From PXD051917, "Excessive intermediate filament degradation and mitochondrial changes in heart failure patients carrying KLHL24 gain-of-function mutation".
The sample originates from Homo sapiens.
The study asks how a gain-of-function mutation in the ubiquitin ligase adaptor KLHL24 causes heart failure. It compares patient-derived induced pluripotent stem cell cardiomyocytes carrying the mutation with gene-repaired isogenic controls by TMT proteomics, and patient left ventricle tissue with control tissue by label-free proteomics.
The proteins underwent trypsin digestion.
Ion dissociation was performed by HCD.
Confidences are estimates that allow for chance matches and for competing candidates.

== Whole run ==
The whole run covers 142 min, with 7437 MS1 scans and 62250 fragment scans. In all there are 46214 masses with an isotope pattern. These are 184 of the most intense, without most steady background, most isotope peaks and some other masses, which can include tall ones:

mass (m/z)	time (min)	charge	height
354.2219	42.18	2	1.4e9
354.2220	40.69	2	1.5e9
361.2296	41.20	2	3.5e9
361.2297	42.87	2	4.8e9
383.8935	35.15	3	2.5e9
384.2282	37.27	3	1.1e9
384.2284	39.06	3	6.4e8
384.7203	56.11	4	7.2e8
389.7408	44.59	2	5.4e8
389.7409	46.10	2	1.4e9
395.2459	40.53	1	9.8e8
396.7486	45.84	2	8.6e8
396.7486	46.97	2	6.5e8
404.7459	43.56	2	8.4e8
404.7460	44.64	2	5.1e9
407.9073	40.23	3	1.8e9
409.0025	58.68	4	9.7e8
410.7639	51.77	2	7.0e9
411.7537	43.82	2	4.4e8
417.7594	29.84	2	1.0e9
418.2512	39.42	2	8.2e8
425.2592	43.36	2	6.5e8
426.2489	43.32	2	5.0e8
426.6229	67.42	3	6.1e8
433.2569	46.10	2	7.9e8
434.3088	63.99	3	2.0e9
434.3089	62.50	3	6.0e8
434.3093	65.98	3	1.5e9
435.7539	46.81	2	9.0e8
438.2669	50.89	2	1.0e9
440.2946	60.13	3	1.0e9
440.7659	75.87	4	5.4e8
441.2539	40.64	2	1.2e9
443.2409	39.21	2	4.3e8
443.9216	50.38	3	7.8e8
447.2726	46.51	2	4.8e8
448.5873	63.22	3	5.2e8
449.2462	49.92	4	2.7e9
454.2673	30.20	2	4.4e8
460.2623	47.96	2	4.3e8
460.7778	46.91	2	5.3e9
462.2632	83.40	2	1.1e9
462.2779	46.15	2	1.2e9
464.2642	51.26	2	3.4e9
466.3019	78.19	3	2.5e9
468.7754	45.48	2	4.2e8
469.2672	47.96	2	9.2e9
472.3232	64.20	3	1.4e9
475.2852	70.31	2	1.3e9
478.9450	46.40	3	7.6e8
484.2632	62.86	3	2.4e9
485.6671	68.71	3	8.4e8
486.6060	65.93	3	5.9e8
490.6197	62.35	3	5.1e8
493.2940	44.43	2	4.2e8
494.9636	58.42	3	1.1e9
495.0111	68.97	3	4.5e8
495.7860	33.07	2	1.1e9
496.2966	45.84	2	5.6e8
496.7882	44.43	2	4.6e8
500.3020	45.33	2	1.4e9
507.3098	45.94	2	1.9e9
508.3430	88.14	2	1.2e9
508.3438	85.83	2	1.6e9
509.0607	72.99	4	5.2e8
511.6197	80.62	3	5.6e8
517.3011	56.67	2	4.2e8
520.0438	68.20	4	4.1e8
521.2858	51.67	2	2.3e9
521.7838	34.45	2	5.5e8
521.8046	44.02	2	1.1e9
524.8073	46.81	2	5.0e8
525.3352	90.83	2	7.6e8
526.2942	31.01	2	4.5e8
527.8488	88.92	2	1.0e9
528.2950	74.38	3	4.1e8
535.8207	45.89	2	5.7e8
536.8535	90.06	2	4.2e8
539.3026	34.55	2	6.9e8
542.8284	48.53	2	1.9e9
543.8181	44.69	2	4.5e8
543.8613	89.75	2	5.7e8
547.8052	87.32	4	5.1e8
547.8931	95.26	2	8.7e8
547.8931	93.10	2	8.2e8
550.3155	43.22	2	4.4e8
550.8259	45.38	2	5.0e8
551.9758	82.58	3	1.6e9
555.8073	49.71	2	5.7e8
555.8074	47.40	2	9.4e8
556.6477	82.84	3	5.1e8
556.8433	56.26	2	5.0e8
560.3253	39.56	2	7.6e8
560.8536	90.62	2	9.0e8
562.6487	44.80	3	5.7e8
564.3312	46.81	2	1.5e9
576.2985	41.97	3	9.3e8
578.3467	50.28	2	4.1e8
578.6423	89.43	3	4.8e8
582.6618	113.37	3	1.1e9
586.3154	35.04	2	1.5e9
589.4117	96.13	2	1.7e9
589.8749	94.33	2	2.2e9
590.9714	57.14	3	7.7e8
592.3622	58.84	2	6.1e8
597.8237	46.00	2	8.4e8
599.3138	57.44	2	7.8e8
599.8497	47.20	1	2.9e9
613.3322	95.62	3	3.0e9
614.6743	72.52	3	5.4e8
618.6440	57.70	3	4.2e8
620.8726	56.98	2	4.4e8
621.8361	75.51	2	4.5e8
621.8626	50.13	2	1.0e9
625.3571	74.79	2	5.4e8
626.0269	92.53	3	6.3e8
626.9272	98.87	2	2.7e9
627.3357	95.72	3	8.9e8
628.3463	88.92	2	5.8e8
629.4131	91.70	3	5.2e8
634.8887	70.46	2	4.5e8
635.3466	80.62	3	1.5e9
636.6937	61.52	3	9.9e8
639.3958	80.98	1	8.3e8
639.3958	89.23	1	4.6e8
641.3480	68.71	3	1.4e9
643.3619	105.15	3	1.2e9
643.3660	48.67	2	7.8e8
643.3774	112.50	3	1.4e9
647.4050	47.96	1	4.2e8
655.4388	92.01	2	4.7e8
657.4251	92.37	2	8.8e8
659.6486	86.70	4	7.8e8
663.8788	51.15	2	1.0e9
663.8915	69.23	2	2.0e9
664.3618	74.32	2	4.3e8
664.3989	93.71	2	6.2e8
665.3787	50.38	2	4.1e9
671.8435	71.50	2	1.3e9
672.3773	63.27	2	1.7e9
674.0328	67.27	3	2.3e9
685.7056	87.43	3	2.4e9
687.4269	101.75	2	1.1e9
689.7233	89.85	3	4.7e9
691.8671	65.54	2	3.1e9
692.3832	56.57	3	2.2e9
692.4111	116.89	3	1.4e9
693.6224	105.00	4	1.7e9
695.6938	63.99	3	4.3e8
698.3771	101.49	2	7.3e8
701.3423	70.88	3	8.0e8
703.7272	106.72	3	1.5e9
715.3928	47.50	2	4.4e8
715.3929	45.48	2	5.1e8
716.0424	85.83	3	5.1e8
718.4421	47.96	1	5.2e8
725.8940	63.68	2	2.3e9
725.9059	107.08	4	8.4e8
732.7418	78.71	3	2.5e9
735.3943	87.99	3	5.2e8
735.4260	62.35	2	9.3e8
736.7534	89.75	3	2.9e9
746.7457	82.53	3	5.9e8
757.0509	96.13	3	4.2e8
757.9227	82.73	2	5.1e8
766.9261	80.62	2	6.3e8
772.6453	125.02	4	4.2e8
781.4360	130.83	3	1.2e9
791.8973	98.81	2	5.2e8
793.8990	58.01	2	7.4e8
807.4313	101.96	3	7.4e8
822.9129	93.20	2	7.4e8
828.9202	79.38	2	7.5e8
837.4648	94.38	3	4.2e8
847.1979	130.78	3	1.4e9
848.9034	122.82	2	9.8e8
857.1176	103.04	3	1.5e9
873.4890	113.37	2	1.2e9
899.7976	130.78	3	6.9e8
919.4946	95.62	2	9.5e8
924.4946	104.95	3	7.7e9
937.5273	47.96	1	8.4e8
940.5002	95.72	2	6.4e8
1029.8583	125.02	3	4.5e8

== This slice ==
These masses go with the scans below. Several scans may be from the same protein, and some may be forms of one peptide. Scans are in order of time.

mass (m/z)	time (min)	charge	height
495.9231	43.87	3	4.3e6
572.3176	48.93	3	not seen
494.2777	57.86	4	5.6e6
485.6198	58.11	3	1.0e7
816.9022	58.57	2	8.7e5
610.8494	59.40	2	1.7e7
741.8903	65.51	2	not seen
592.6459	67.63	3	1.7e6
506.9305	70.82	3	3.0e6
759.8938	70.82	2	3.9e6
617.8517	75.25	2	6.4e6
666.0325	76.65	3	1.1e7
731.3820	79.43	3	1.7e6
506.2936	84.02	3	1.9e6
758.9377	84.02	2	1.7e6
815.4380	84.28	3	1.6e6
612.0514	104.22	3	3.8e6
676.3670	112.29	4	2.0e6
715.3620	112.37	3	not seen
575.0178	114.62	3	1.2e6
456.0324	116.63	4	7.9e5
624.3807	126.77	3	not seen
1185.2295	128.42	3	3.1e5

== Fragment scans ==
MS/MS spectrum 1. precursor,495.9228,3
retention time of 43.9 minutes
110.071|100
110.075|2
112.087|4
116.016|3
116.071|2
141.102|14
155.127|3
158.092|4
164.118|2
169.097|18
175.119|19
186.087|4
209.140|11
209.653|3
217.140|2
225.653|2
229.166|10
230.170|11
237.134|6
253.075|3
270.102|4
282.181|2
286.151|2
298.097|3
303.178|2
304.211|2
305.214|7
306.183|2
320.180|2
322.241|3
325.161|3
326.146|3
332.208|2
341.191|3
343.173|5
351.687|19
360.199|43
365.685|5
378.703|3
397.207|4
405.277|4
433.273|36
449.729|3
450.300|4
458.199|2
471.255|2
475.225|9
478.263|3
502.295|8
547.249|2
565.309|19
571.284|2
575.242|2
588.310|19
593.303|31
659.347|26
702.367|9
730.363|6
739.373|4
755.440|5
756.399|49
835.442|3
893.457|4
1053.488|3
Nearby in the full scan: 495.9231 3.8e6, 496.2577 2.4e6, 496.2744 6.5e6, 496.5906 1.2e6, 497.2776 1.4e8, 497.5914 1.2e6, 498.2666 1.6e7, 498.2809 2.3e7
Ions assigned: 110.071 [imm H], 756.399 [y7], 360.199 [y3], 433.273 [b1], 593.303 [b2], 659.347 [y6], 175.119 [y1], 588.310 [y5], 565.309 [a2], 169.097 [internal PA], 141.102 [internal PA-CO], 475.225 [y4], 702.367 [a3], 305.214 [intact tag], 730.363 [b3], 365.685 [b3(2+)], 343.173 [y3-NH3], 397.207 [internal PALD], 186.087 [internal GQ], 158.092 [y1-NH3], 270.102 [internal C[+57.0215]H-CO], 405.277 [a1], 893.457 [y8], 739.373 [y7-NH3], 112.087 [imm R-NH3], 449.729 [b5(2+)], 1053.488 [y9], 298.097 [internal C[+57.0215]H], 378.703 [y7(2+)], 282.181 [internal PAL], 458.199 [y4-NH3], 571.284 [y5-NH3], 286.151 [y2-NH3], 303.178 [y2]
Candidates:
1. [+304.2071]-QC[+57.0215]HPALDGQR (almost certain)
Source protein: Insulin-like growth factor-binding protein 4 (IGFBP4, P22692)

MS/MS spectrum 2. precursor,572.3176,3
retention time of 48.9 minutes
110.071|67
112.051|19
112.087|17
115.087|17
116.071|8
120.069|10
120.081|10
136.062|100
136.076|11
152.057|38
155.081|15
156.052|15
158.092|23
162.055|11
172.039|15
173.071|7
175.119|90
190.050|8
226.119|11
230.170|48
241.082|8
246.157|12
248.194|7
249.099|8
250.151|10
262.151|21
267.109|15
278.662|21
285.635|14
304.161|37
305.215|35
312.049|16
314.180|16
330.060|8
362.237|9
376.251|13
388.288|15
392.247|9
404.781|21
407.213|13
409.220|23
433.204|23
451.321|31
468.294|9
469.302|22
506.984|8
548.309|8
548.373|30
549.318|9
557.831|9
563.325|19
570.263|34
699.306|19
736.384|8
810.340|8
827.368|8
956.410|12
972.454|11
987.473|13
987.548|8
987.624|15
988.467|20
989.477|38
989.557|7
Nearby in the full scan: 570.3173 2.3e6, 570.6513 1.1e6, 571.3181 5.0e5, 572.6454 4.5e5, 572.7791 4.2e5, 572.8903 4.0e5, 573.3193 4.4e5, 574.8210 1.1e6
Ions assigned: 110.071 [imm H], 305.215 [intact tag], 451.321 [y1], 548.373 [y2], 278.662 [b3(2+)], 314.180 [b4(2+)], 407.213 [b6(2+)], 250.151 [b2(2+)], 362.237 [b1]
Candidates:
1. [+304.2071]-GHGAEGPQEPK[+304.2071] (almost certain)
Source protein: EH domain-binding protein 1-like protein 1 (EHBP1L1, Q8N3D4)

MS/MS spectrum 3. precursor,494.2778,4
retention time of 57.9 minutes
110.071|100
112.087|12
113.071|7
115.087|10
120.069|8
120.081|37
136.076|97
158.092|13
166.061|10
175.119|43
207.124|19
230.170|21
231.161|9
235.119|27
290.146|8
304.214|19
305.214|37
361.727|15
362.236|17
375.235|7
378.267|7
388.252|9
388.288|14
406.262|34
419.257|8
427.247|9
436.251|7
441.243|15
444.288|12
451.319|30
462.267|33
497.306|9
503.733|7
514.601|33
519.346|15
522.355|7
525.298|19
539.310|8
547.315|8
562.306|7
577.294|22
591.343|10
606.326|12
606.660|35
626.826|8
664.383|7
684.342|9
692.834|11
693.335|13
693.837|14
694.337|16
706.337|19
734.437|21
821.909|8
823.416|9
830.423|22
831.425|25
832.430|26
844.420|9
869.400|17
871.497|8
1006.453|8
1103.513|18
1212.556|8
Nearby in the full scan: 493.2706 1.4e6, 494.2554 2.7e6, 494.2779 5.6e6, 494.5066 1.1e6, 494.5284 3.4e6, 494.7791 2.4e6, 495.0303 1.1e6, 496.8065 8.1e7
Ions assigned: 136.076 [imm Y], 305.214 [intact tag], 451.319 [y1], 304.214 [y2(2+)], 361.727 [y3(2+)], 441.243 [b4(2+)], 112.087 [imm R-NH3], 684.342 [b8(2+)], 231.161 [b1(2+)], 626.826 [b7(2+)], 547.315 [y6(2+)], 562.306 [b6(2+)]
Candidates:
1. [+304.2071]-RYQEIEEDRK[+304.2071] (almost certain)
Source protein: Coiled-coil domain-containing protein 9 (CCDC9, Q9Y3X0)
Another precursor seems to contribute: [+304.2071]-TLTNHPHYEDSSLR (4+), giving 175.119 [y1], 375.235 [y3], 462.267 [y4], 519.346 [b2], 577.294 [y5], 706.337 [y6], 734.437 [b4], 869.400 [y7], 871.497 [b5], 1006.453 [y8], 1103.513 [y9]

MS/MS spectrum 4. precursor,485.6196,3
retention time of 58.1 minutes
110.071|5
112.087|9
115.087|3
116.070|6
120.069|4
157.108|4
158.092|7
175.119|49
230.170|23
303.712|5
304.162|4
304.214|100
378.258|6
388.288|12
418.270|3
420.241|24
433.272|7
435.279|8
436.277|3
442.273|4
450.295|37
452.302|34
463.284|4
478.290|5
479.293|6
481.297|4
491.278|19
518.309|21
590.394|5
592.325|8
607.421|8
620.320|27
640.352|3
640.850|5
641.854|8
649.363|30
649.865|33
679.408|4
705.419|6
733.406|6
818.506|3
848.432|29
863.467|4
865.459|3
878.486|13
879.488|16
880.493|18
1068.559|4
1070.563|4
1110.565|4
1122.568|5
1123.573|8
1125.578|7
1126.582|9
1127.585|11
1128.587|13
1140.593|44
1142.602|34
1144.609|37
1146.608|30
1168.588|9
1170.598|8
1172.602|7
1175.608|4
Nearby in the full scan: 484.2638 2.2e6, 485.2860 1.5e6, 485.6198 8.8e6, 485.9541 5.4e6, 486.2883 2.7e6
Ions assigned: 304.214 [y2(2+)], 175.119 [y1], 848.432 [b5], 620.320 [b3], 420.241 [b1], 518.309 [y6(2+)], 491.278 [b2], 112.087 [imm R-NH3], 592.325 [a3], 607.421 [y2], 158.092 [y1-NH3], 705.419 [y3-NH3], 733.406 [b4], 590.394 [y2-NH3], 157.108 [y1-H2O], 463.284 [a2], 818.506 [y4-NH3], 418.270 [y4(2+)]
Candidates:
1. [+304.2071]-DAELDK[+304.2071]R (almost certain)
Source protein: Coiled-coil domain-containing protein 9 (CCDC9, Q9Y3X0)

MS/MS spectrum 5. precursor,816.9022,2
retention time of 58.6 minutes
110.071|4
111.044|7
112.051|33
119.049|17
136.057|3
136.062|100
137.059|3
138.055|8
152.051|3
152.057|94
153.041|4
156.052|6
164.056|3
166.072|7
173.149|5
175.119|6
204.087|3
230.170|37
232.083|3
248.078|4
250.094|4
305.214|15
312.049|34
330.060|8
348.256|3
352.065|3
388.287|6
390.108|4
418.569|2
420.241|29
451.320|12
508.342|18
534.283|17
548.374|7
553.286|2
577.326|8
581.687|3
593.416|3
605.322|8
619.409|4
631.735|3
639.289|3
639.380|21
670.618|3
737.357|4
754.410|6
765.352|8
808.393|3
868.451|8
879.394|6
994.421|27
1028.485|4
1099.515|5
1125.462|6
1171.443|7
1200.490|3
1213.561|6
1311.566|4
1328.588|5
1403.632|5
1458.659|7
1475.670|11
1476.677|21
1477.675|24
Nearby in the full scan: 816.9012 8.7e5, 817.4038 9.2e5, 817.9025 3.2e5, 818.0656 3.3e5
Ions assigned: 420.241 [b1], 994.421 [b6], 639.380 [y3], 508.342 [y2], 534.283 [b2], 305.214 [intact tag], 451.320 [y1], 765.352 [b4], 577.326 [a3], 605.322 [b3], 868.451 [y5], 879.394 [b5], 1213.561 [y8], 754.410 [y4], 1125.462 [b7], 1099.515 [y7], 390.108 [internal C[+57.0215]ND], 1028.485 [y6], 737.357 [a4], 808.393 [prec-NH3(2+)]
Candidates:
1. [+304.2071]-DNAC[+57.0215]NDMGK[+304.2071] (almost certain)
Source protein: Protein C10 (C12orf57, Q99622)

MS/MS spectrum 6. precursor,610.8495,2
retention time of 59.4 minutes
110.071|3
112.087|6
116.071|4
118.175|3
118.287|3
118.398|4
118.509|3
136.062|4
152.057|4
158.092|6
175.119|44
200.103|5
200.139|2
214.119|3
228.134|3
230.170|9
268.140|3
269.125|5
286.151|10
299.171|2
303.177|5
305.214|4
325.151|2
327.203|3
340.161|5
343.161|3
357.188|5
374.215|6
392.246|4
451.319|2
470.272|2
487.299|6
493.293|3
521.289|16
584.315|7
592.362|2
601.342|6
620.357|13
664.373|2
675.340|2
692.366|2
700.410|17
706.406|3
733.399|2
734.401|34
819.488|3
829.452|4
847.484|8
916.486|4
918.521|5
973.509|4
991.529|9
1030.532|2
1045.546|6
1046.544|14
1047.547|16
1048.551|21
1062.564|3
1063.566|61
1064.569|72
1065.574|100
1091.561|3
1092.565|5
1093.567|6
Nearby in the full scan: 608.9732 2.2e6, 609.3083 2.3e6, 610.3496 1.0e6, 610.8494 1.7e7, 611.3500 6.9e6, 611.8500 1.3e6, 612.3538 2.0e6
Ions assigned: 175.119 [y1], 734.401 [b4], 700.410 [y6], 521.289 [b2], 620.357 [b3], 286.151 [y2-NH3], 847.484 [b5], 584.315 [y5-NH3], 112.087 [imm R-NH3], 158.092 [y1-NH3], 487.299 [y4], 601.342 [y5], 374.215 [y3], 303.177 [y2], 357.188 [y3-NH3], 918.521 [b6], 829.452 [y7], 392.246 [b1], 305.214 [intact tag], 327.203 [internal VNL], 493.293 [a2], 819.488 [a5], 343.161 [internal EVN], 706.406 [a4], 592.362 [a3], 299.171 [internal NLA], 325.151 [internal EVN-H2O], 470.272 [y4-NH3]
Candidates:
1. [+304.2071]-SEVNLAQR (almost certain)
Source protein: Nuclear cap-binding protein subunit 3 (NCBP3, Q53F19)

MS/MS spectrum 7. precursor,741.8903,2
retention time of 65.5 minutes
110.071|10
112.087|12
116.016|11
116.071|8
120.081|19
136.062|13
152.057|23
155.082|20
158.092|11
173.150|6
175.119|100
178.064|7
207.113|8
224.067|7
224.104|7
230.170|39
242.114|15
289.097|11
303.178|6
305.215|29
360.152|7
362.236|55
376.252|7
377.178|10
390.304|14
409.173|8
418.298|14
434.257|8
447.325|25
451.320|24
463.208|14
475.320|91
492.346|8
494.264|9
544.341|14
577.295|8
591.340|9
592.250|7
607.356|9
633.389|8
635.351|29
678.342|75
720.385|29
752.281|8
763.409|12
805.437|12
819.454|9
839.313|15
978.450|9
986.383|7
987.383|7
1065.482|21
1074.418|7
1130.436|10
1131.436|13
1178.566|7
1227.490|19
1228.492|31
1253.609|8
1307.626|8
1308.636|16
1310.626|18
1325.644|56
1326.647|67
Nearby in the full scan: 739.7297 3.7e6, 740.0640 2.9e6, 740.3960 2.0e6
Ions assigned: 175.119 [y1], 678.342 [y6], 305.215 [intact tag], 1065.482 [y11], 544.341 [b3-H2O], 418.298 [b1], 390.304 [a1], 805.437 [b6], 112.087 [imm R-NH3], 158.092 [y1-NH3], 377.178 [y3], 978.450 [y10], 633.389 [b4], 577.295 [y5], 360.152 [y3-NH3]
Candidates:
1. [+304.2071]-LSGAGDTSISDR (almost certain)
Source protein: Coiled-coil domain-containing protein 9 (CCDC9, Q9Y3X0)

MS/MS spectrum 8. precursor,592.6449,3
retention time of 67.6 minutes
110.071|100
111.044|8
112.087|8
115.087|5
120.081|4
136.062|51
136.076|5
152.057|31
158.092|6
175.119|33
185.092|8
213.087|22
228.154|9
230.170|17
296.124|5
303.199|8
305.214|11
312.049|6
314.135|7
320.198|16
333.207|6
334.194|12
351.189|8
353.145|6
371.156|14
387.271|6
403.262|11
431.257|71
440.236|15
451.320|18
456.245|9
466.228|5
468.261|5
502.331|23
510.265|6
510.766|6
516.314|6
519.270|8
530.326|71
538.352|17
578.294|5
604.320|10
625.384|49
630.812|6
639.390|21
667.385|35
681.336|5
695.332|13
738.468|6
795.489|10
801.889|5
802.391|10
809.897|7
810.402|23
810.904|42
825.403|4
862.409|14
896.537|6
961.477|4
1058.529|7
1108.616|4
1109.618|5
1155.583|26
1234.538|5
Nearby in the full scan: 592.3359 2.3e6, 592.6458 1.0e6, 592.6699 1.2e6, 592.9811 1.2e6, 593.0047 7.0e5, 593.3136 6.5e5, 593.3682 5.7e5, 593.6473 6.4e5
Ions assigned: 175.119 [y1], 1155.583 [y10], 862.409 [y7], 695.332 [b9(2+)], 305.214 [intact tag], 604.320 [b2-NH3], 351.189 [b3-NH3(2+)], 112.087 [imm R-NH3], 1058.529 [y9], 630.812 [b8(2+)], 387.271 [y3], 516.314 [y4], 158.092 [y1-NH3], 578.294 [y10(2+)], 961.477 [y8]
Candidates:
1. [+304.2071]-C[+57.0215]RPPVGC[+57.0215]EELVR (highly likely)
Source protein: Insulin-like growth factor-binding protein 4 (IGFBP4, P22692)

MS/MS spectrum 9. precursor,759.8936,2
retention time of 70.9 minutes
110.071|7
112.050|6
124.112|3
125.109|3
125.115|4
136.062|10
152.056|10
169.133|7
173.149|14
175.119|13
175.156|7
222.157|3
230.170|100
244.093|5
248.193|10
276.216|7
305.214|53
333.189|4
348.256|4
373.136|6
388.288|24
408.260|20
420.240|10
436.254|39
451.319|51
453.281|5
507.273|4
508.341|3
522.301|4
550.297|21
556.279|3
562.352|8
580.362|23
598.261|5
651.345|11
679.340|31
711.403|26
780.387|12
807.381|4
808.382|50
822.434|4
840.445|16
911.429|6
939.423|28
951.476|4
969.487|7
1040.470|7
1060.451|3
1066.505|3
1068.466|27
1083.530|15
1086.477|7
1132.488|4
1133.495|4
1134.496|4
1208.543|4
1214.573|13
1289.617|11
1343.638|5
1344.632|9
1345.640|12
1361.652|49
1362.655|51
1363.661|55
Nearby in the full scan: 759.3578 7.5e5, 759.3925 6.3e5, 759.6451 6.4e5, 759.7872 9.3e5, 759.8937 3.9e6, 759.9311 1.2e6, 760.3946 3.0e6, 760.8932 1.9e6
Ions assigned: 305.214 [intact tag], 451.319 [y1], 808.382 [b4], 436.254 [b1], 679.340 [b3], 939.423 [b5], 1068.466 [b6], 711.403 [y3], 580.362 [y2], 550.297 [b2], 408.260 [a1], 840.445 [y4], 1083.530 [y6], 780.387 [a4], 651.345 [a3], 562.352 [y2-H2O], 969.487 [y5], 1040.470 [a6], 373.136 [internal NEE], 911.429 [a5], 822.434 [y4-H2O], 951.476 [y5-H2O], 522.301 [a2], 1066.505 [y6-NH3]
Candidates:
1. [+304.2071]-MNEEMEK[+304.2071] (almost certain)
Source protein: Coiled-coil domain-containing protein 9 (CCDC9, Q9Y3X0)

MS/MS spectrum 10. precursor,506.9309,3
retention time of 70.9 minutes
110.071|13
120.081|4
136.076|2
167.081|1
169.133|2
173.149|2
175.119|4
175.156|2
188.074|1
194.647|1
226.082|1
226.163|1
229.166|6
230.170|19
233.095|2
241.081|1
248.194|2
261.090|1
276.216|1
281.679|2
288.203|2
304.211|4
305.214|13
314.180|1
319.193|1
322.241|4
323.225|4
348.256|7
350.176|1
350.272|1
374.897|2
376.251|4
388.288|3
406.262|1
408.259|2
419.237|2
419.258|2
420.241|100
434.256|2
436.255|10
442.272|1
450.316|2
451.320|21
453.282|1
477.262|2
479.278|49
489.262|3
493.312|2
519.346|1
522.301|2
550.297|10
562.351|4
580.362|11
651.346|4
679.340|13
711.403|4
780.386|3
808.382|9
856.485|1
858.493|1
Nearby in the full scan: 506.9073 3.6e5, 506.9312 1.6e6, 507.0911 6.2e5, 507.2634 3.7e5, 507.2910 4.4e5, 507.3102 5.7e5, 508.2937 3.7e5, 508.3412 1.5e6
Same neutral mass as scan 9, at another charge and at about the same time. The peaks in common include scan 9's b1, b2, b3, b4, y1, y2 and y3.
Ions assigned: 451.320 [y1], 679.340 [b3], 305.214 [intact tag], 580.362 [y2], 550.297 [b2], 436.255 [b1], 808.382 [b4], 651.346 [a3], 711.403 [y3], 562.351 [y2-H2O], 780.386 [a4], 408.259 [a1], 281.679 [y2-H2O(2+)], 522.301 [a2], 226.163 [y1(2+)]
Candidates:
1. [+304.2071]-MNEEMEK[+304.2071] (almost certain)
Source protein: Coiled-coil domain-containing protein 9 (CCDC9, Q9Y3X0)

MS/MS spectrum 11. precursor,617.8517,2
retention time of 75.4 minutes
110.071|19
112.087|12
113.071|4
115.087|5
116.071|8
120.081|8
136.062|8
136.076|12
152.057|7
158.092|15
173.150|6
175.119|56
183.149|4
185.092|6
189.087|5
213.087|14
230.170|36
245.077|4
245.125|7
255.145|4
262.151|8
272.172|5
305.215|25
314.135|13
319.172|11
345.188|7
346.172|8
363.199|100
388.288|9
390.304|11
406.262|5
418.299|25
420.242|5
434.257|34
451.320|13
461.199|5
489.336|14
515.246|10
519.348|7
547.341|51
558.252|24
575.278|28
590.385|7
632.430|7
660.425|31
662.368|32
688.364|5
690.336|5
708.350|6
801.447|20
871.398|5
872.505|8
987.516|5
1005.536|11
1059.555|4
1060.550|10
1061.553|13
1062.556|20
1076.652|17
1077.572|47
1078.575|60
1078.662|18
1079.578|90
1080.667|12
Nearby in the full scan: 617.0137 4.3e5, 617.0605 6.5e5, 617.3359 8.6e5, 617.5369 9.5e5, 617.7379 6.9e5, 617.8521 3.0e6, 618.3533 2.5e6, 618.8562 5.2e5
Ions assigned: 363.199 [y3], 175.119 [y1], 547.341 [b2], 434.257 [b1], 660.425 [b3], 575.278 [y5], 305.215 [intact tag], 558.252 [y5-NH3], 801.447 [y7], 158.092 [y1-NH3], 314.135 [internal PDT], 112.087 [imm R-NH3], 872.505 [b5], 346.172 [y3-NH3], 262.151 [y2], 345.188 [y3-H2O], 519.348 [a2], 245.125 [y2-NH3], 632.430 [a3], 688.364 [y6], 461.199 [y4-NH3], 406.262 [a1]
Candidates:
1. [+304.2071]-ELIPDTSR (almost certain)
Source protein: Nuclear cap-binding protein subunit 3 (NCBP3, Q53F19)

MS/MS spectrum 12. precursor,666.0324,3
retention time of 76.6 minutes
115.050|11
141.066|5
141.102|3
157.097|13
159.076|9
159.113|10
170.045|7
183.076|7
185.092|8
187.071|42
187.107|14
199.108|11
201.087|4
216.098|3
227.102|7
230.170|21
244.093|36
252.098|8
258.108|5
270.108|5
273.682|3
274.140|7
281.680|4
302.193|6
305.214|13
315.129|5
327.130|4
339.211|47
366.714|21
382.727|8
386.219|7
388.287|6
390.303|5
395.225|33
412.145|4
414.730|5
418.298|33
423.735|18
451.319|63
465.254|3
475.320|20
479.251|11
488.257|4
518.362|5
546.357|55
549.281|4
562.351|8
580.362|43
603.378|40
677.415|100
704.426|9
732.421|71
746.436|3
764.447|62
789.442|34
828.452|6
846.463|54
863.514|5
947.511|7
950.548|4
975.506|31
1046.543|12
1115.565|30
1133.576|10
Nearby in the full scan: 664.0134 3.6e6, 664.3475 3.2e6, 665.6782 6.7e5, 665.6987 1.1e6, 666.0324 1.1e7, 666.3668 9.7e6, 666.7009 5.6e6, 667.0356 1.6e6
Ions assigned: 677.415 [y3], 732.421 [b5], 451.319 [y1], 764.447 [y4], 546.357 [b3], 846.463 [b7], 339.211 [y3(2+)], 580.362 [y2], 187.071 [internal GE], 603.378 [b4], 244.093 [internal GEG], 789.442 [b6], 418.298 [b1], 975.506 [b8], 1115.565 [b10-H2O], 475.320 [b2], 187.107 [internal SV], 305.214 [intact tag], 157.097 [internal SP-CO], 1046.543 [b9], 199.108 [internal PE-CO], 115.050 [internal GG], 159.113 [internal SV-CO], 1133.576 [b10], 159.076 [internal AS], 704.426 [a5], 382.727 [y4(2+)], 185.092 [internal SP], 562.351 [y2-H2O], 183.076 [internal EA-H2O], 227.102 [internal PE], 274.140 [internal SVS], 947.511 [a8], 828.452 [b7-H2O], 390.303 [a1], 518.362 [a3], 863.514 [y5], 141.066 [internal AS-H2O], 315.129 [internal GAGE], 258.108 [internal AGE], 201.087 [internal EA], 281.680 [y2-H2O(2+)], 950.548 [y6], 746.436 [y4-H2O]
Candidates:
1. [+304.2071]-LGAGEGGEASVSPEK[+304.2071] (almost certain)
Source protein: Treacle protein (TCOF1, Q13428)

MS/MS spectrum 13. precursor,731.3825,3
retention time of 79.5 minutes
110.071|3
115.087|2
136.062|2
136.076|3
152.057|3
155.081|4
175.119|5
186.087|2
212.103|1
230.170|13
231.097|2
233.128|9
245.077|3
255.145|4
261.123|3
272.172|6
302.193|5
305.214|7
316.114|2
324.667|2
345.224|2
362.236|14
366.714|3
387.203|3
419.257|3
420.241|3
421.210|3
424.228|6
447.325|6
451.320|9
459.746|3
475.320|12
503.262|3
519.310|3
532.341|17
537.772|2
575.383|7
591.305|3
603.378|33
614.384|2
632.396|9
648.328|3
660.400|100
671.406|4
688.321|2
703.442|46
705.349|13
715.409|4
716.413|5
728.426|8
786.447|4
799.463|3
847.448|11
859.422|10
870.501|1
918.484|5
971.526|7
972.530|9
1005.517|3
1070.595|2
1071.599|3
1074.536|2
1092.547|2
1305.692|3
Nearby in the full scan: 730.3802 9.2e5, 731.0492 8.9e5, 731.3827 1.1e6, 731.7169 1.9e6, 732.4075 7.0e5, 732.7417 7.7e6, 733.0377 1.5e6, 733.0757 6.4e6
Ions assigned: 603.378 [b3], 532.341 [b2], 847.448 [b5], 451.320 [y1], 728.426 [y4], 575.383 [a3], 305.214 [intact tag], 918.484 [b6], 671.406 [y3], 136.076 [imm Y], 799.463 [y5], 1005.517 [b7], 419.257 [b1], 614.384 [y2], 186.087 [internal AGG], 1074.536 [b8-H2O], 1092.547 [b8], 316.114 [internal AED], 870.501 [y6]
Candidates:
1. [+304.2071]-NLAEDASSTEAAGGYK[+304.2071] (almost certain)
Source protein: Isoform 2 of Rho guanine nucleotide exchange factor 11 (ARHGEF11, O15085-2) (or a close relative)

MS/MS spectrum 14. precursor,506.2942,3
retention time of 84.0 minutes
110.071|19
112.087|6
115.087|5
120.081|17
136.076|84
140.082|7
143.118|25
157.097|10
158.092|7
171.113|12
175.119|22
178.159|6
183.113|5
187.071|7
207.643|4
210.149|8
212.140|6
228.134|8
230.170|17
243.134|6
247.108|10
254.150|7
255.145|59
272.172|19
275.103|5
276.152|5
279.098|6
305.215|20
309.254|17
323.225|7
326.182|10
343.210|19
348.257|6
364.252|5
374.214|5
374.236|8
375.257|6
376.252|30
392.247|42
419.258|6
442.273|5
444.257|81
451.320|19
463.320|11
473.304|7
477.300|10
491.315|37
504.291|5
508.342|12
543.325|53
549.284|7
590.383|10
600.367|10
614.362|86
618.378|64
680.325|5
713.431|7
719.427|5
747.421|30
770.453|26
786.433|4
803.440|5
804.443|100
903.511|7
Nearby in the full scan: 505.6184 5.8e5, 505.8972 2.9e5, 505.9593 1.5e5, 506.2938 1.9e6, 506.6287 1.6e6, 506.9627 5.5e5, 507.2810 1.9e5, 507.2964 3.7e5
Ions assigned: 804.443 [b5], 614.362 [y6], 444.257 [y4], 618.378 [b3], 255.145 [y2-NH3], 543.325 [y5], 376.252 [b1], 747.421 [b4], 770.453 [y8], 143.118 [internal VA-CO], 175.119 [y1], 305.215 [intact tag], 343.210 [y3], 272.172 [y2], 171.113 [internal VA], 157.097 [internal GV], 477.300 [a2], 590.383 [a3], 600.367 [b3-H2O], 326.182 [y3-NH3], 228.134 [internal GVA], 903.511 [b6], 158.092 [y1-NH3], 187.071 [internal EG], 713.431 [y7], 348.257 [a1], 112.087 [imm R-NH3], 243.134 [internal EL], 719.427 [a4], 786.433 [b5-H2O]
Candidates:
1. [+304.2071]-AELEGVAVTAPR (almost certain)
Source protein: Coiled-coil domain-containing protein 9 (CCDC9, Q9Y3X0)

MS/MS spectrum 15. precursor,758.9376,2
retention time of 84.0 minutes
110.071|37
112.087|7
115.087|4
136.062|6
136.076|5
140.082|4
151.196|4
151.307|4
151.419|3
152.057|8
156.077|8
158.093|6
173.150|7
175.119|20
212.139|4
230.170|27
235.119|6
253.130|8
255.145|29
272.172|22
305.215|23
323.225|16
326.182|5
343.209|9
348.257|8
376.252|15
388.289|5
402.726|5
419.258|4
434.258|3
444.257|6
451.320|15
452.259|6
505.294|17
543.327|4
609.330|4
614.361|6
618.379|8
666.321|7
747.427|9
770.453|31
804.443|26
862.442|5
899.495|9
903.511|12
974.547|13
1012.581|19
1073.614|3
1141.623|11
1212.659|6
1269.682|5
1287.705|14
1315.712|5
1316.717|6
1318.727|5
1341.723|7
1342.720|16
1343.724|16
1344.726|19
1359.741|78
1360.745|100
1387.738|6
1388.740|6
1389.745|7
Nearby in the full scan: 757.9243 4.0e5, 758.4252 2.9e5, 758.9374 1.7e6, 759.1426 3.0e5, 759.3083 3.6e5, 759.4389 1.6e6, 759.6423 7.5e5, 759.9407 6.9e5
The same neutral mass as scan 14, in a different charge state and at about the same time. Recurring here: that scan's b6, y1, y2, y3, y4, y5, y6 and y8.
Ions assigned: 770.453 [y8], 255.145 [y2-NH3], 804.443 [b5], 305.215 [intact tag], 272.172 [y2], 175.119 [y1], 1012.581 [y10], 505.294 [b2], 376.252 [b1], 974.547 [b7], 903.511 [b6], 1141.623 [y11], 343.209 [y3], 899.495 [y9], 747.427 [b4], 348.257 [a1], 618.379 [b3], 112.087 [imm R-NH3], 158.093 [y1-NH3], 444.257 [y4], 614.361 [y6], 326.182 [y3-NH3], 543.327 [y5], 1073.614 [b8]
Candidates:
1. [+304.2071]-AELEGVAVTAPR (almost certain)
Source protein: Coiled-coil domain-containing protein 9 (CCDC9, Q9Y3X0)

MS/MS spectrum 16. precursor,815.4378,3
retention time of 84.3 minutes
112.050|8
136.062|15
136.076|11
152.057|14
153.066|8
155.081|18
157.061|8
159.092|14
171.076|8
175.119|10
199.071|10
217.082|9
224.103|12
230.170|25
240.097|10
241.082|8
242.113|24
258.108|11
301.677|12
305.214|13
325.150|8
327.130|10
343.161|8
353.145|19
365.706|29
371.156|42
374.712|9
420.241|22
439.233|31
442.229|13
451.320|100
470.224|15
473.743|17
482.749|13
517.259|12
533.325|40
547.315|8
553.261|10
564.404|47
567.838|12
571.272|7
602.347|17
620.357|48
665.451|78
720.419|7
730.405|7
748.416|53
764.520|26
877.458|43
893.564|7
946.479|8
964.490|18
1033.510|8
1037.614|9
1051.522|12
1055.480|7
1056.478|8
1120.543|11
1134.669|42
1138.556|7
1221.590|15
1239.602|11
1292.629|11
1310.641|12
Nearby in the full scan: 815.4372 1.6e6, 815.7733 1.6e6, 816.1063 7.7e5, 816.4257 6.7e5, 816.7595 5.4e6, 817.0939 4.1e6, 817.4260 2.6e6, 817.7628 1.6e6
Ions assigned: 451.320 [y1], 665.451 [y3], 748.416 [b4], 620.357 [b3], 564.404 [y2], 877.458 [b5], 371.156 [internal PGSE], 1134.669 [y8], 533.325 [b2], 764.520 [y4], 242.113 [internal PGS], 420.241 [b1], 964.490 [b6], 155.081 [internal PG], 602.347 [b3-H2O], 1221.590 [b9-H2O], 470.224 [internal PGSEV], 305.214 [intact tag], 1051.522 [b7], 1310.641 [b10], 567.838 [y8(2+)], 224.103 [internal PGS-H2O], 1292.629 [b10-H2O], 258.108 [internal QE], 1239.602 [b9], 1120.543 [b8-H2O], 240.097 [internal QE-H2O], 199.071 [internal ES-H2O], 1037.614 [y7], 217.082 [internal ES], 1033.510 [b7-H2O], 946.479 [b6-H2O], 720.419 [a4], 1138.556 [b8], 730.405 [b4-H2O], 571.272 [internal PGSEVT], 893.564 [y5]
Candidates:
1. [+304.2071]-DLSQESSSTAPGSEVTIK[+304.2071] (almost certain)
Source protein: Nuclear receptor coactivator 2 (NCOA2, Q15596)

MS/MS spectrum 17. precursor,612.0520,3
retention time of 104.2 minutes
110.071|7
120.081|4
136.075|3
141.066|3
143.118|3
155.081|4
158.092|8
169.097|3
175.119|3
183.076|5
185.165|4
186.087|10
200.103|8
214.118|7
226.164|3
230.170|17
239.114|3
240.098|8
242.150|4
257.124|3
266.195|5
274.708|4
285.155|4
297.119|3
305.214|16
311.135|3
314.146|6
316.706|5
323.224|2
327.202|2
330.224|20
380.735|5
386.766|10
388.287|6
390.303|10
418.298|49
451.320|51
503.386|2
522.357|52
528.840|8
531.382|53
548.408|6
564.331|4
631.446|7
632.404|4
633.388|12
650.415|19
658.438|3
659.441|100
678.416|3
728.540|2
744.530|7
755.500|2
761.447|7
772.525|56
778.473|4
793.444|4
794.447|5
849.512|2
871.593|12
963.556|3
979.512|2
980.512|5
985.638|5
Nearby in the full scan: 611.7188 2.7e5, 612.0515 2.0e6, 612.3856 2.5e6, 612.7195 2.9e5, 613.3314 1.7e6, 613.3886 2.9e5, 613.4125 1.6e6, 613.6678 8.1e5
Ions assigned: 659.441 [b3], 531.382 [b2], 522.357 [y2], 451.320 [y1], 418.298 [b1], 305.214 [intact tag], 390.303 [a1], 528.840 [b7(2+)], 631.446 [a3], 985.638 [b6], 242.150 [internal LQ], 169.097 [internal AP], 226.164 [y1(2+)], 503.386 [a2]
Candidates:
1. [+304.2071]-ILQVRAASAPAK[+304.2071] isolated at M+1 (highly likely)
Source protein: Treacle protein (TCOF1, Q13428)

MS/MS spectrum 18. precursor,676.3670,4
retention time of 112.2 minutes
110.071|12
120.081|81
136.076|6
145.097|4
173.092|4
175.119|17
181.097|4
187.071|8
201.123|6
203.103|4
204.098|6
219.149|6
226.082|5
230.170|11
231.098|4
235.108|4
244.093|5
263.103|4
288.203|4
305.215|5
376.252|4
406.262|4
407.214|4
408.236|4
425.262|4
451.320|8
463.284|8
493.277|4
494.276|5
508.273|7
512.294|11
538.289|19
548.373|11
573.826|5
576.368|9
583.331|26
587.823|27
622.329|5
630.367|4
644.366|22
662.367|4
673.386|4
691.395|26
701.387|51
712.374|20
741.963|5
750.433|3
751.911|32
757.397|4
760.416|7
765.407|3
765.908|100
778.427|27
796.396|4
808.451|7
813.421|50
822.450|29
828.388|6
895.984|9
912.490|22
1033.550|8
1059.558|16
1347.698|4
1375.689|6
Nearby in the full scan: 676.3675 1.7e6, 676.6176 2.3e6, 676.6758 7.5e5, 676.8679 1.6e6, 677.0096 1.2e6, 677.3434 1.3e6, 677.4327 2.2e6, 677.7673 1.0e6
Ions assigned: 765.908 [b10(2+)], 120.081 [imm F], 701.387 [b9(2+)], 813.421 [y7], 822.450 [b11(2+)], 587.823 [b7(2+)], 583.331 [y5], 912.490 [y8], 644.366 [b8(2+)], 712.374 [y6], 538.289 [b6(2+)], 175.119 [y1], 1059.558 [y9], 110.071 [imm H], 512.294 [y4], 895.984 [b12(2+)], 201.123 [internal VT], 305.215 [intact tag], 244.093 [internal NE], 226.082 [internal NE-H2O], 231.098 [internal TE], 425.262 [y3], 203.103 [internal TE-CO], 288.203 [y2], 407.214 [y7(2+)], 757.397 [b10-NH3(2+)], 406.262 [a1], 662.367 [b3], 408.236 [y3-NH3], 796.396 [y7-NH3]
Candidates:
1. [+304.2071]-EIDRQEVINELFVTEASHLR (almost certain)
Source protein: Isoform 2 of Rho guanine nucleotide exchange factor 11 (ARHGEF11, O15085-2) (or a close relative)

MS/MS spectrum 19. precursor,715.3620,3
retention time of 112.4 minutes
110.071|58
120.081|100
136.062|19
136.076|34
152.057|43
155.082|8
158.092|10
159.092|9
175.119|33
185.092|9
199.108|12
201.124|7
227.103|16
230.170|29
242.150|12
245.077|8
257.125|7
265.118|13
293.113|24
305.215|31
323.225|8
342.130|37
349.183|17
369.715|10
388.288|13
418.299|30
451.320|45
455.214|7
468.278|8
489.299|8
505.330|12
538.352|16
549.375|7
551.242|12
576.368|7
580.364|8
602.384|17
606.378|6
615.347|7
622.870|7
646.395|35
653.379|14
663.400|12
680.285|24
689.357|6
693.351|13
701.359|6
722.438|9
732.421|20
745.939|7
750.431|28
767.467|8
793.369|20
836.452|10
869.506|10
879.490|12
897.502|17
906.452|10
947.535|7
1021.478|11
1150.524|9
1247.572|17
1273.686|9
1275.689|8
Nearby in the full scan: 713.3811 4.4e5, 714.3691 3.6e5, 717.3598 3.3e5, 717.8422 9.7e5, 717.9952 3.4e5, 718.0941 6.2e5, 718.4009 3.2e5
Ions assigned: 120.081 [imm F], 342.130 [internal PED], 175.119 [y1], 305.215 [intact tag], 418.299 [b1], 750.431 [b5], 680.285 [y6], 732.421 [b5-H2O], 793.369 [y7], 897.502 [b6], 349.183 [y3], 1247.572 [y11], 663.400 [b4], 551.242 [y5], 879.490 [b6-H2O], 505.330 [b2], 1021.478 [y9], 906.452 [y8], 158.092 [y1-NH3], 869.506 [a6], 1150.524 [y10], 722.438 [a5], 455.214 [internal PEDL], 606.378 [b3]
Candidates:
1. [+304.2071]-LSTGSFPEDLLESDSSR (almost certain)
Source protein: Isoform 2 of Rho guanine nucleotide exchange factor 11 (ARHGEF11, O15085-2) (or a close relative)

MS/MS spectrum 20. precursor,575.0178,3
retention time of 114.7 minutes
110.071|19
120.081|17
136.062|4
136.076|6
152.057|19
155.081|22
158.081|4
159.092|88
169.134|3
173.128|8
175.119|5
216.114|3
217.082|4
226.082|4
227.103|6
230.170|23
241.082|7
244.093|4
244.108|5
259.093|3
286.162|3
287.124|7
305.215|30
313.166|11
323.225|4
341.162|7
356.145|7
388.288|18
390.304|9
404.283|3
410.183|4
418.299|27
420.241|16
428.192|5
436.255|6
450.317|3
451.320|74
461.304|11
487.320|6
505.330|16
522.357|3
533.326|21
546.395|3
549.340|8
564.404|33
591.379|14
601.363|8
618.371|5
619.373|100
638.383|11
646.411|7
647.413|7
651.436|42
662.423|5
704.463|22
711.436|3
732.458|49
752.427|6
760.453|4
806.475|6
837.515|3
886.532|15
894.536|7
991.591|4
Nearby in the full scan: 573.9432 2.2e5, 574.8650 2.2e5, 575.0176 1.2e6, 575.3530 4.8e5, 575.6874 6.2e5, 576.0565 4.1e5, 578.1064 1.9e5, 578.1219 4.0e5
Ions assigned: 619.373 [b3], 159.092 [imm W], 451.320 [y1], 732.458 [b4], 651.436 [y3], 564.404 [y2], 305.215 [intact tag], 418.299 [b1], 155.081 [internal PG], 704.463 [a4], 505.330 [b2], 886.532 [b6], 591.379 [a3], 390.304 [a1], 601.363 [b3-H2O], 894.536 [y5], 341.162 [internal PGW], 487.320 [b2-H2O], 244.108 [internal GW], 428.192 [internal PGWS], 991.591 [y6], 837.515 [y4], 216.114 [internal GW-CO], 546.395 [y2-H2O]
Candidates:
1. [+304.2071]-LSNLPGWSLK[+304.2071] (almost certain)
Source protein: Integrator complex subunit 9 (INTS9, Q9NV88)

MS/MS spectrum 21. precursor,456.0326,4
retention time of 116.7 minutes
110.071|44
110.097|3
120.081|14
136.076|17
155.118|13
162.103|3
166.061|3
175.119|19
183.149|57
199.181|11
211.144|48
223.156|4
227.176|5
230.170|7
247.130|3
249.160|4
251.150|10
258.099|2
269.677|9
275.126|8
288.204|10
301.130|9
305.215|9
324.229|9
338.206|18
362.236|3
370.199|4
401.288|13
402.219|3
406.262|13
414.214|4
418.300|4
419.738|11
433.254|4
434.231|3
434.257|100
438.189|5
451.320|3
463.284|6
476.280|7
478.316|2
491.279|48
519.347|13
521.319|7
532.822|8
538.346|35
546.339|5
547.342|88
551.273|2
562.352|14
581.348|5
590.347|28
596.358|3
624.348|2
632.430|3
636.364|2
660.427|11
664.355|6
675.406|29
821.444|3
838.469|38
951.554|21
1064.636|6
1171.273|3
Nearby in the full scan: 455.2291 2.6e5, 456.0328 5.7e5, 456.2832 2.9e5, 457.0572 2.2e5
Ions assigned: 434.257 [b1], 547.342 [b2], 183.149 [internal LP-CO], 211.144 [internal LP], 110.071 [imm H], 838.469 [y6], 538.346 [y4], 675.406 [y5], 951.554 [y7], 175.119 [y1], 338.206 [y5(2+)], 136.076 [imm Y], 519.347 [a2], 401.288 [y3], 406.262 [a1], 199.181 [internal LL-CO], 660.427 [b3], 419.738 [y6(2+)], 288.204 [y2], 251.150 [internal HL], 324.229 [internal LLP], 301.130 [internal YH], 305.215 [intact tag], 269.677 [y4(2+)], 532.822 [y8(2+)], 275.126 [internal HH], 476.280 [y7(2+)], 521.319 [y4-NH3], 1064.636 [y8], 438.189 [internal YHH], 227.176 [internal LL], 581.348 [y9(2+)], 223.156 [internal HL-CO], 414.214 [internal IYH], 632.430 [a3], 247.130 [internal HH-CO], 821.444 [y6-NH3], 551.273 [internal IYHH], 624.348 [internal PLIYH]
Candidates:
1. [+304.2071]-ELLPLIYHHLLR (almost certain)
Source protein: Treacle protein (TCOF1, Q13428)

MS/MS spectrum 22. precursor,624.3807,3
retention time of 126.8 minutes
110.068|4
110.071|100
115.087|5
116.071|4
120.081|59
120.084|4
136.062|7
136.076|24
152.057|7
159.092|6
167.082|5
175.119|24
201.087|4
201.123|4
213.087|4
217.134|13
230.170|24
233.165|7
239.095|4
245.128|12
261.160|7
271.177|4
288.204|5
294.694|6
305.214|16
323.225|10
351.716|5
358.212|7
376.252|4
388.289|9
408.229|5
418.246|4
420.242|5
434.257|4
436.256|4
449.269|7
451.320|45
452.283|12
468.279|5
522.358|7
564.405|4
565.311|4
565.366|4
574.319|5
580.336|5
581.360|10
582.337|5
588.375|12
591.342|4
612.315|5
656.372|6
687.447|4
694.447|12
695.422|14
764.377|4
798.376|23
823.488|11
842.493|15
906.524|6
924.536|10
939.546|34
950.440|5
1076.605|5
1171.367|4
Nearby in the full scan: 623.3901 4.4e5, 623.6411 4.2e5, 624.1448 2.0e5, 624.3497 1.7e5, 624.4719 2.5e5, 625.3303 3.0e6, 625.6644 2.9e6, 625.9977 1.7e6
Ions assigned: 110.071 [imm H], 120.081 [imm F], 451.320 [y1], 136.076 [imm Y], 305.214 [intact tag], 694.447 [b3], 588.375 [y2], 823.488 [b4], 924.536 [b5], 581.360 [b2], 261.160 [internal LF], 233.165 [internal LF-CO], 294.694 [y2(2+)], 906.524 [b5-H2O], 580.336 [y7-H2O(2+)], 468.279 [b1], 687.447 [y3]
Candidates:
1. [+304.2071]-YLLETLFVHK[+304.2071] (almost certain)
Source protein: Trans-2,3-enoyl-CoA reductase-like (TECRL, Q5HYJ1)
Another precursor seems to contribute: [+304.2071]-FC[+57.0215]ADHPFLFFIR (3+), giving 175.119 [y1], 288.204 [y2], 582.337 [y4], 612.315 [b2], 695.422 [y5], 798.376 [b4], 842.493 [y6], 939.546 [y7], 1076.605 [y8]

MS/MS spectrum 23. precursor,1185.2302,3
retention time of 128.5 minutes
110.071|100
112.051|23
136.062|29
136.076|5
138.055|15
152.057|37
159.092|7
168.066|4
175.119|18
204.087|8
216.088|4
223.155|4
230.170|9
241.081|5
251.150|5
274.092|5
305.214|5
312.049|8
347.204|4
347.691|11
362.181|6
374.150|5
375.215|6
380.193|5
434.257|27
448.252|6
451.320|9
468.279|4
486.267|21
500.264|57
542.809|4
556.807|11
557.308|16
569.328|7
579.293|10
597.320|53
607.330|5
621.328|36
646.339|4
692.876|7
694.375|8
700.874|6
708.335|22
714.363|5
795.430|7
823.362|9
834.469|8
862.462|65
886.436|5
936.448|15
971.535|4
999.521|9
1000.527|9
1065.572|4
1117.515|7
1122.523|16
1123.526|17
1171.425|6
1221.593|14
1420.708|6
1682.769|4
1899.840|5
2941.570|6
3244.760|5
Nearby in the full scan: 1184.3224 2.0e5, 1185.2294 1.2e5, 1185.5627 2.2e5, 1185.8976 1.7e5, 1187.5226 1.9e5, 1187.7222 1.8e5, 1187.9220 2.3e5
Ions assigned: 110.071 [imm H], 862.462 [b5], 500.264 [b6(2+)], 597.320 [b2], 621.328 [b8(2+)], 434.257 [b1], 708.335 [y6], 175.119 [y1], 1123.526 [y9 isotope], 1122.523 [y9], 557.308 [b7(2+) isotope], 936.448 [y8], 1221.593 [y10], 556.807 [b7(2+)], 579.293 [y5], 1000.527 [b6 isotope], 999.521 [b6], 823.362 [y7], 694.375 [b3], 834.469 [a5], 159.092 [imm W], 569.328 [a2], 362.181 [internal HIE-H2O], 448.252 [y4], 136.076 [imm Y], 251.150 [internal HI], 305.214 [intact tag], 714.363 [b9(2+)], 374.150 [internal C[+57.0215]NV], 380.193 [internal HIE], 223.155 [internal HI-CO], 347.204 [y3]
Candidates:
1. [+304.2071]-EYPPAHIEWLDDTSC[+57.0215]NVVWLDEMTATR isolated at M+1 (highly likely)
Source protein: Nuclear cap-binding protein subunit 3 (NCBP3, Q53F19)

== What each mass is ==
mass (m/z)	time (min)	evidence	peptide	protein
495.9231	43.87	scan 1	[+304.2071]-QC[+57.0215]HPALDGQR	IGFBP4
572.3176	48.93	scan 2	[+304.2071]-GHGAEGPQEPK[+304.2071]	EHBP1L1
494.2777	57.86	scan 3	[+304.2071]-RYQEIEEDRK[+304.2071]	CCDC9
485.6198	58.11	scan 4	[+304.2071]-DAELDK[+304.2071]R	CCDC9
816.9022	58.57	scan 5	[+304.2071]-DNAC[+57.0215]NDMGK[+304.2071]	C12orf57
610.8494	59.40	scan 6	[+304.2071]-SEVNLAQR	NCBP3
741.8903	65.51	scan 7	[+304.2071]-LSGAGDTSISDR	CCDC9
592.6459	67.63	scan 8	[+304.2071]-C[+57.0215]RPPVGC[+57.0215]EELVR	IGFBP4
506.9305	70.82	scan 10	[+304.2071]-MNEEMEK[+304.2071]	CCDC9
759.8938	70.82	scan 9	[+304.2071]-MNEEMEK[+304.2071]	CCDC9
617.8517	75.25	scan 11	[+304.2071]-ELIPDTSR	NCBP3
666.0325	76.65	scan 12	[+304.2071]-LGAGEGGEASVSPEK[+304.2071]	TCOF1
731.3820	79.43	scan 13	[+304.2071]-NLAEDASSTEAAGGYK[+304.2071]	ARHGEF11 (or a close relative)
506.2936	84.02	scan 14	[+304.2071]-AELEGVAVTAPR	CCDC9
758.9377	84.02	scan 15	[+304.2071]-AELEGVAVTAPR	CCDC9
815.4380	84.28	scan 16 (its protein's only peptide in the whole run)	[+304.2071]-DLSQESSSTAPGSEVTIK[+304.2071]	NCOA2 (rests on one peptide)
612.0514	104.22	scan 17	[+304.2071]-ILQVRAASAPAK[+304.2071] isolated at M+1	TCOF1
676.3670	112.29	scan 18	[+304.2071]-EIDRQEVINELFVTEASHLR	ARHGEF11 (or a close relative)
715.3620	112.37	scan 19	[+304.2071]-LSTGSFPEDLLESDSSR	ARHGEF11 (or a close relative)
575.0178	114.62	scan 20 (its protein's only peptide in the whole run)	[+304.2071]-LSNLPGWSLK[+304.2071]	INTS9 (rests on one peptide)
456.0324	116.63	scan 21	[+304.2071]-ELLPLIYHHLLR	TCOF1
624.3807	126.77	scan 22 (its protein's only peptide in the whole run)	[+304.2071]-YLLETLFVHK[+304.2071]	TECRL (rests on one peptide)
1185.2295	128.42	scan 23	[+304.2071]-EYPPAHIEWLDDTSC[+57.0215]NVVWLDEMTATR isolated at M+1	NCBP3

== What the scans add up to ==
- Scans 1 and 8: 2 peptides of Insulin-like growth factor-binding protein 4 (IGFBP4, P22692). These scans cover residues 38-49 and 214-223 of its 258 residues.
- Scans 3, 4, 7, 9, 10, 14 and 15: 5 peptides of Coiled-coil domain-containing protein 9 (CCDC9, Q9Y3X0). These scans cover residues 14-20, 34-43, 45-56, 140-151 and 167-173 of its 531 residues.
- Scans 6, 11 and 23: 3 peptides of Nuclear cap-binding protein subunit 3 (NCBP3, Q53F19). These scans cover residues 58-65, 100-107 and 147-173 of its 620 residues.
- Scans 12, 17 and 21: 3 peptides of Treacle protein (TCOF1, Q13428). These scans cover residues 9-20, 297-308 and 1367-1381 of its 1488 residues.
- Scans 13, 18 and 19: 3 peptides of Isoform 2 of Rho guanine nucleotide exchange factor 11 (ARHGEF11, O15085-2). These scans cover residues 628-644, 772-791 and 1346-1361 of its 1562 residues. Each could also come from a close relative.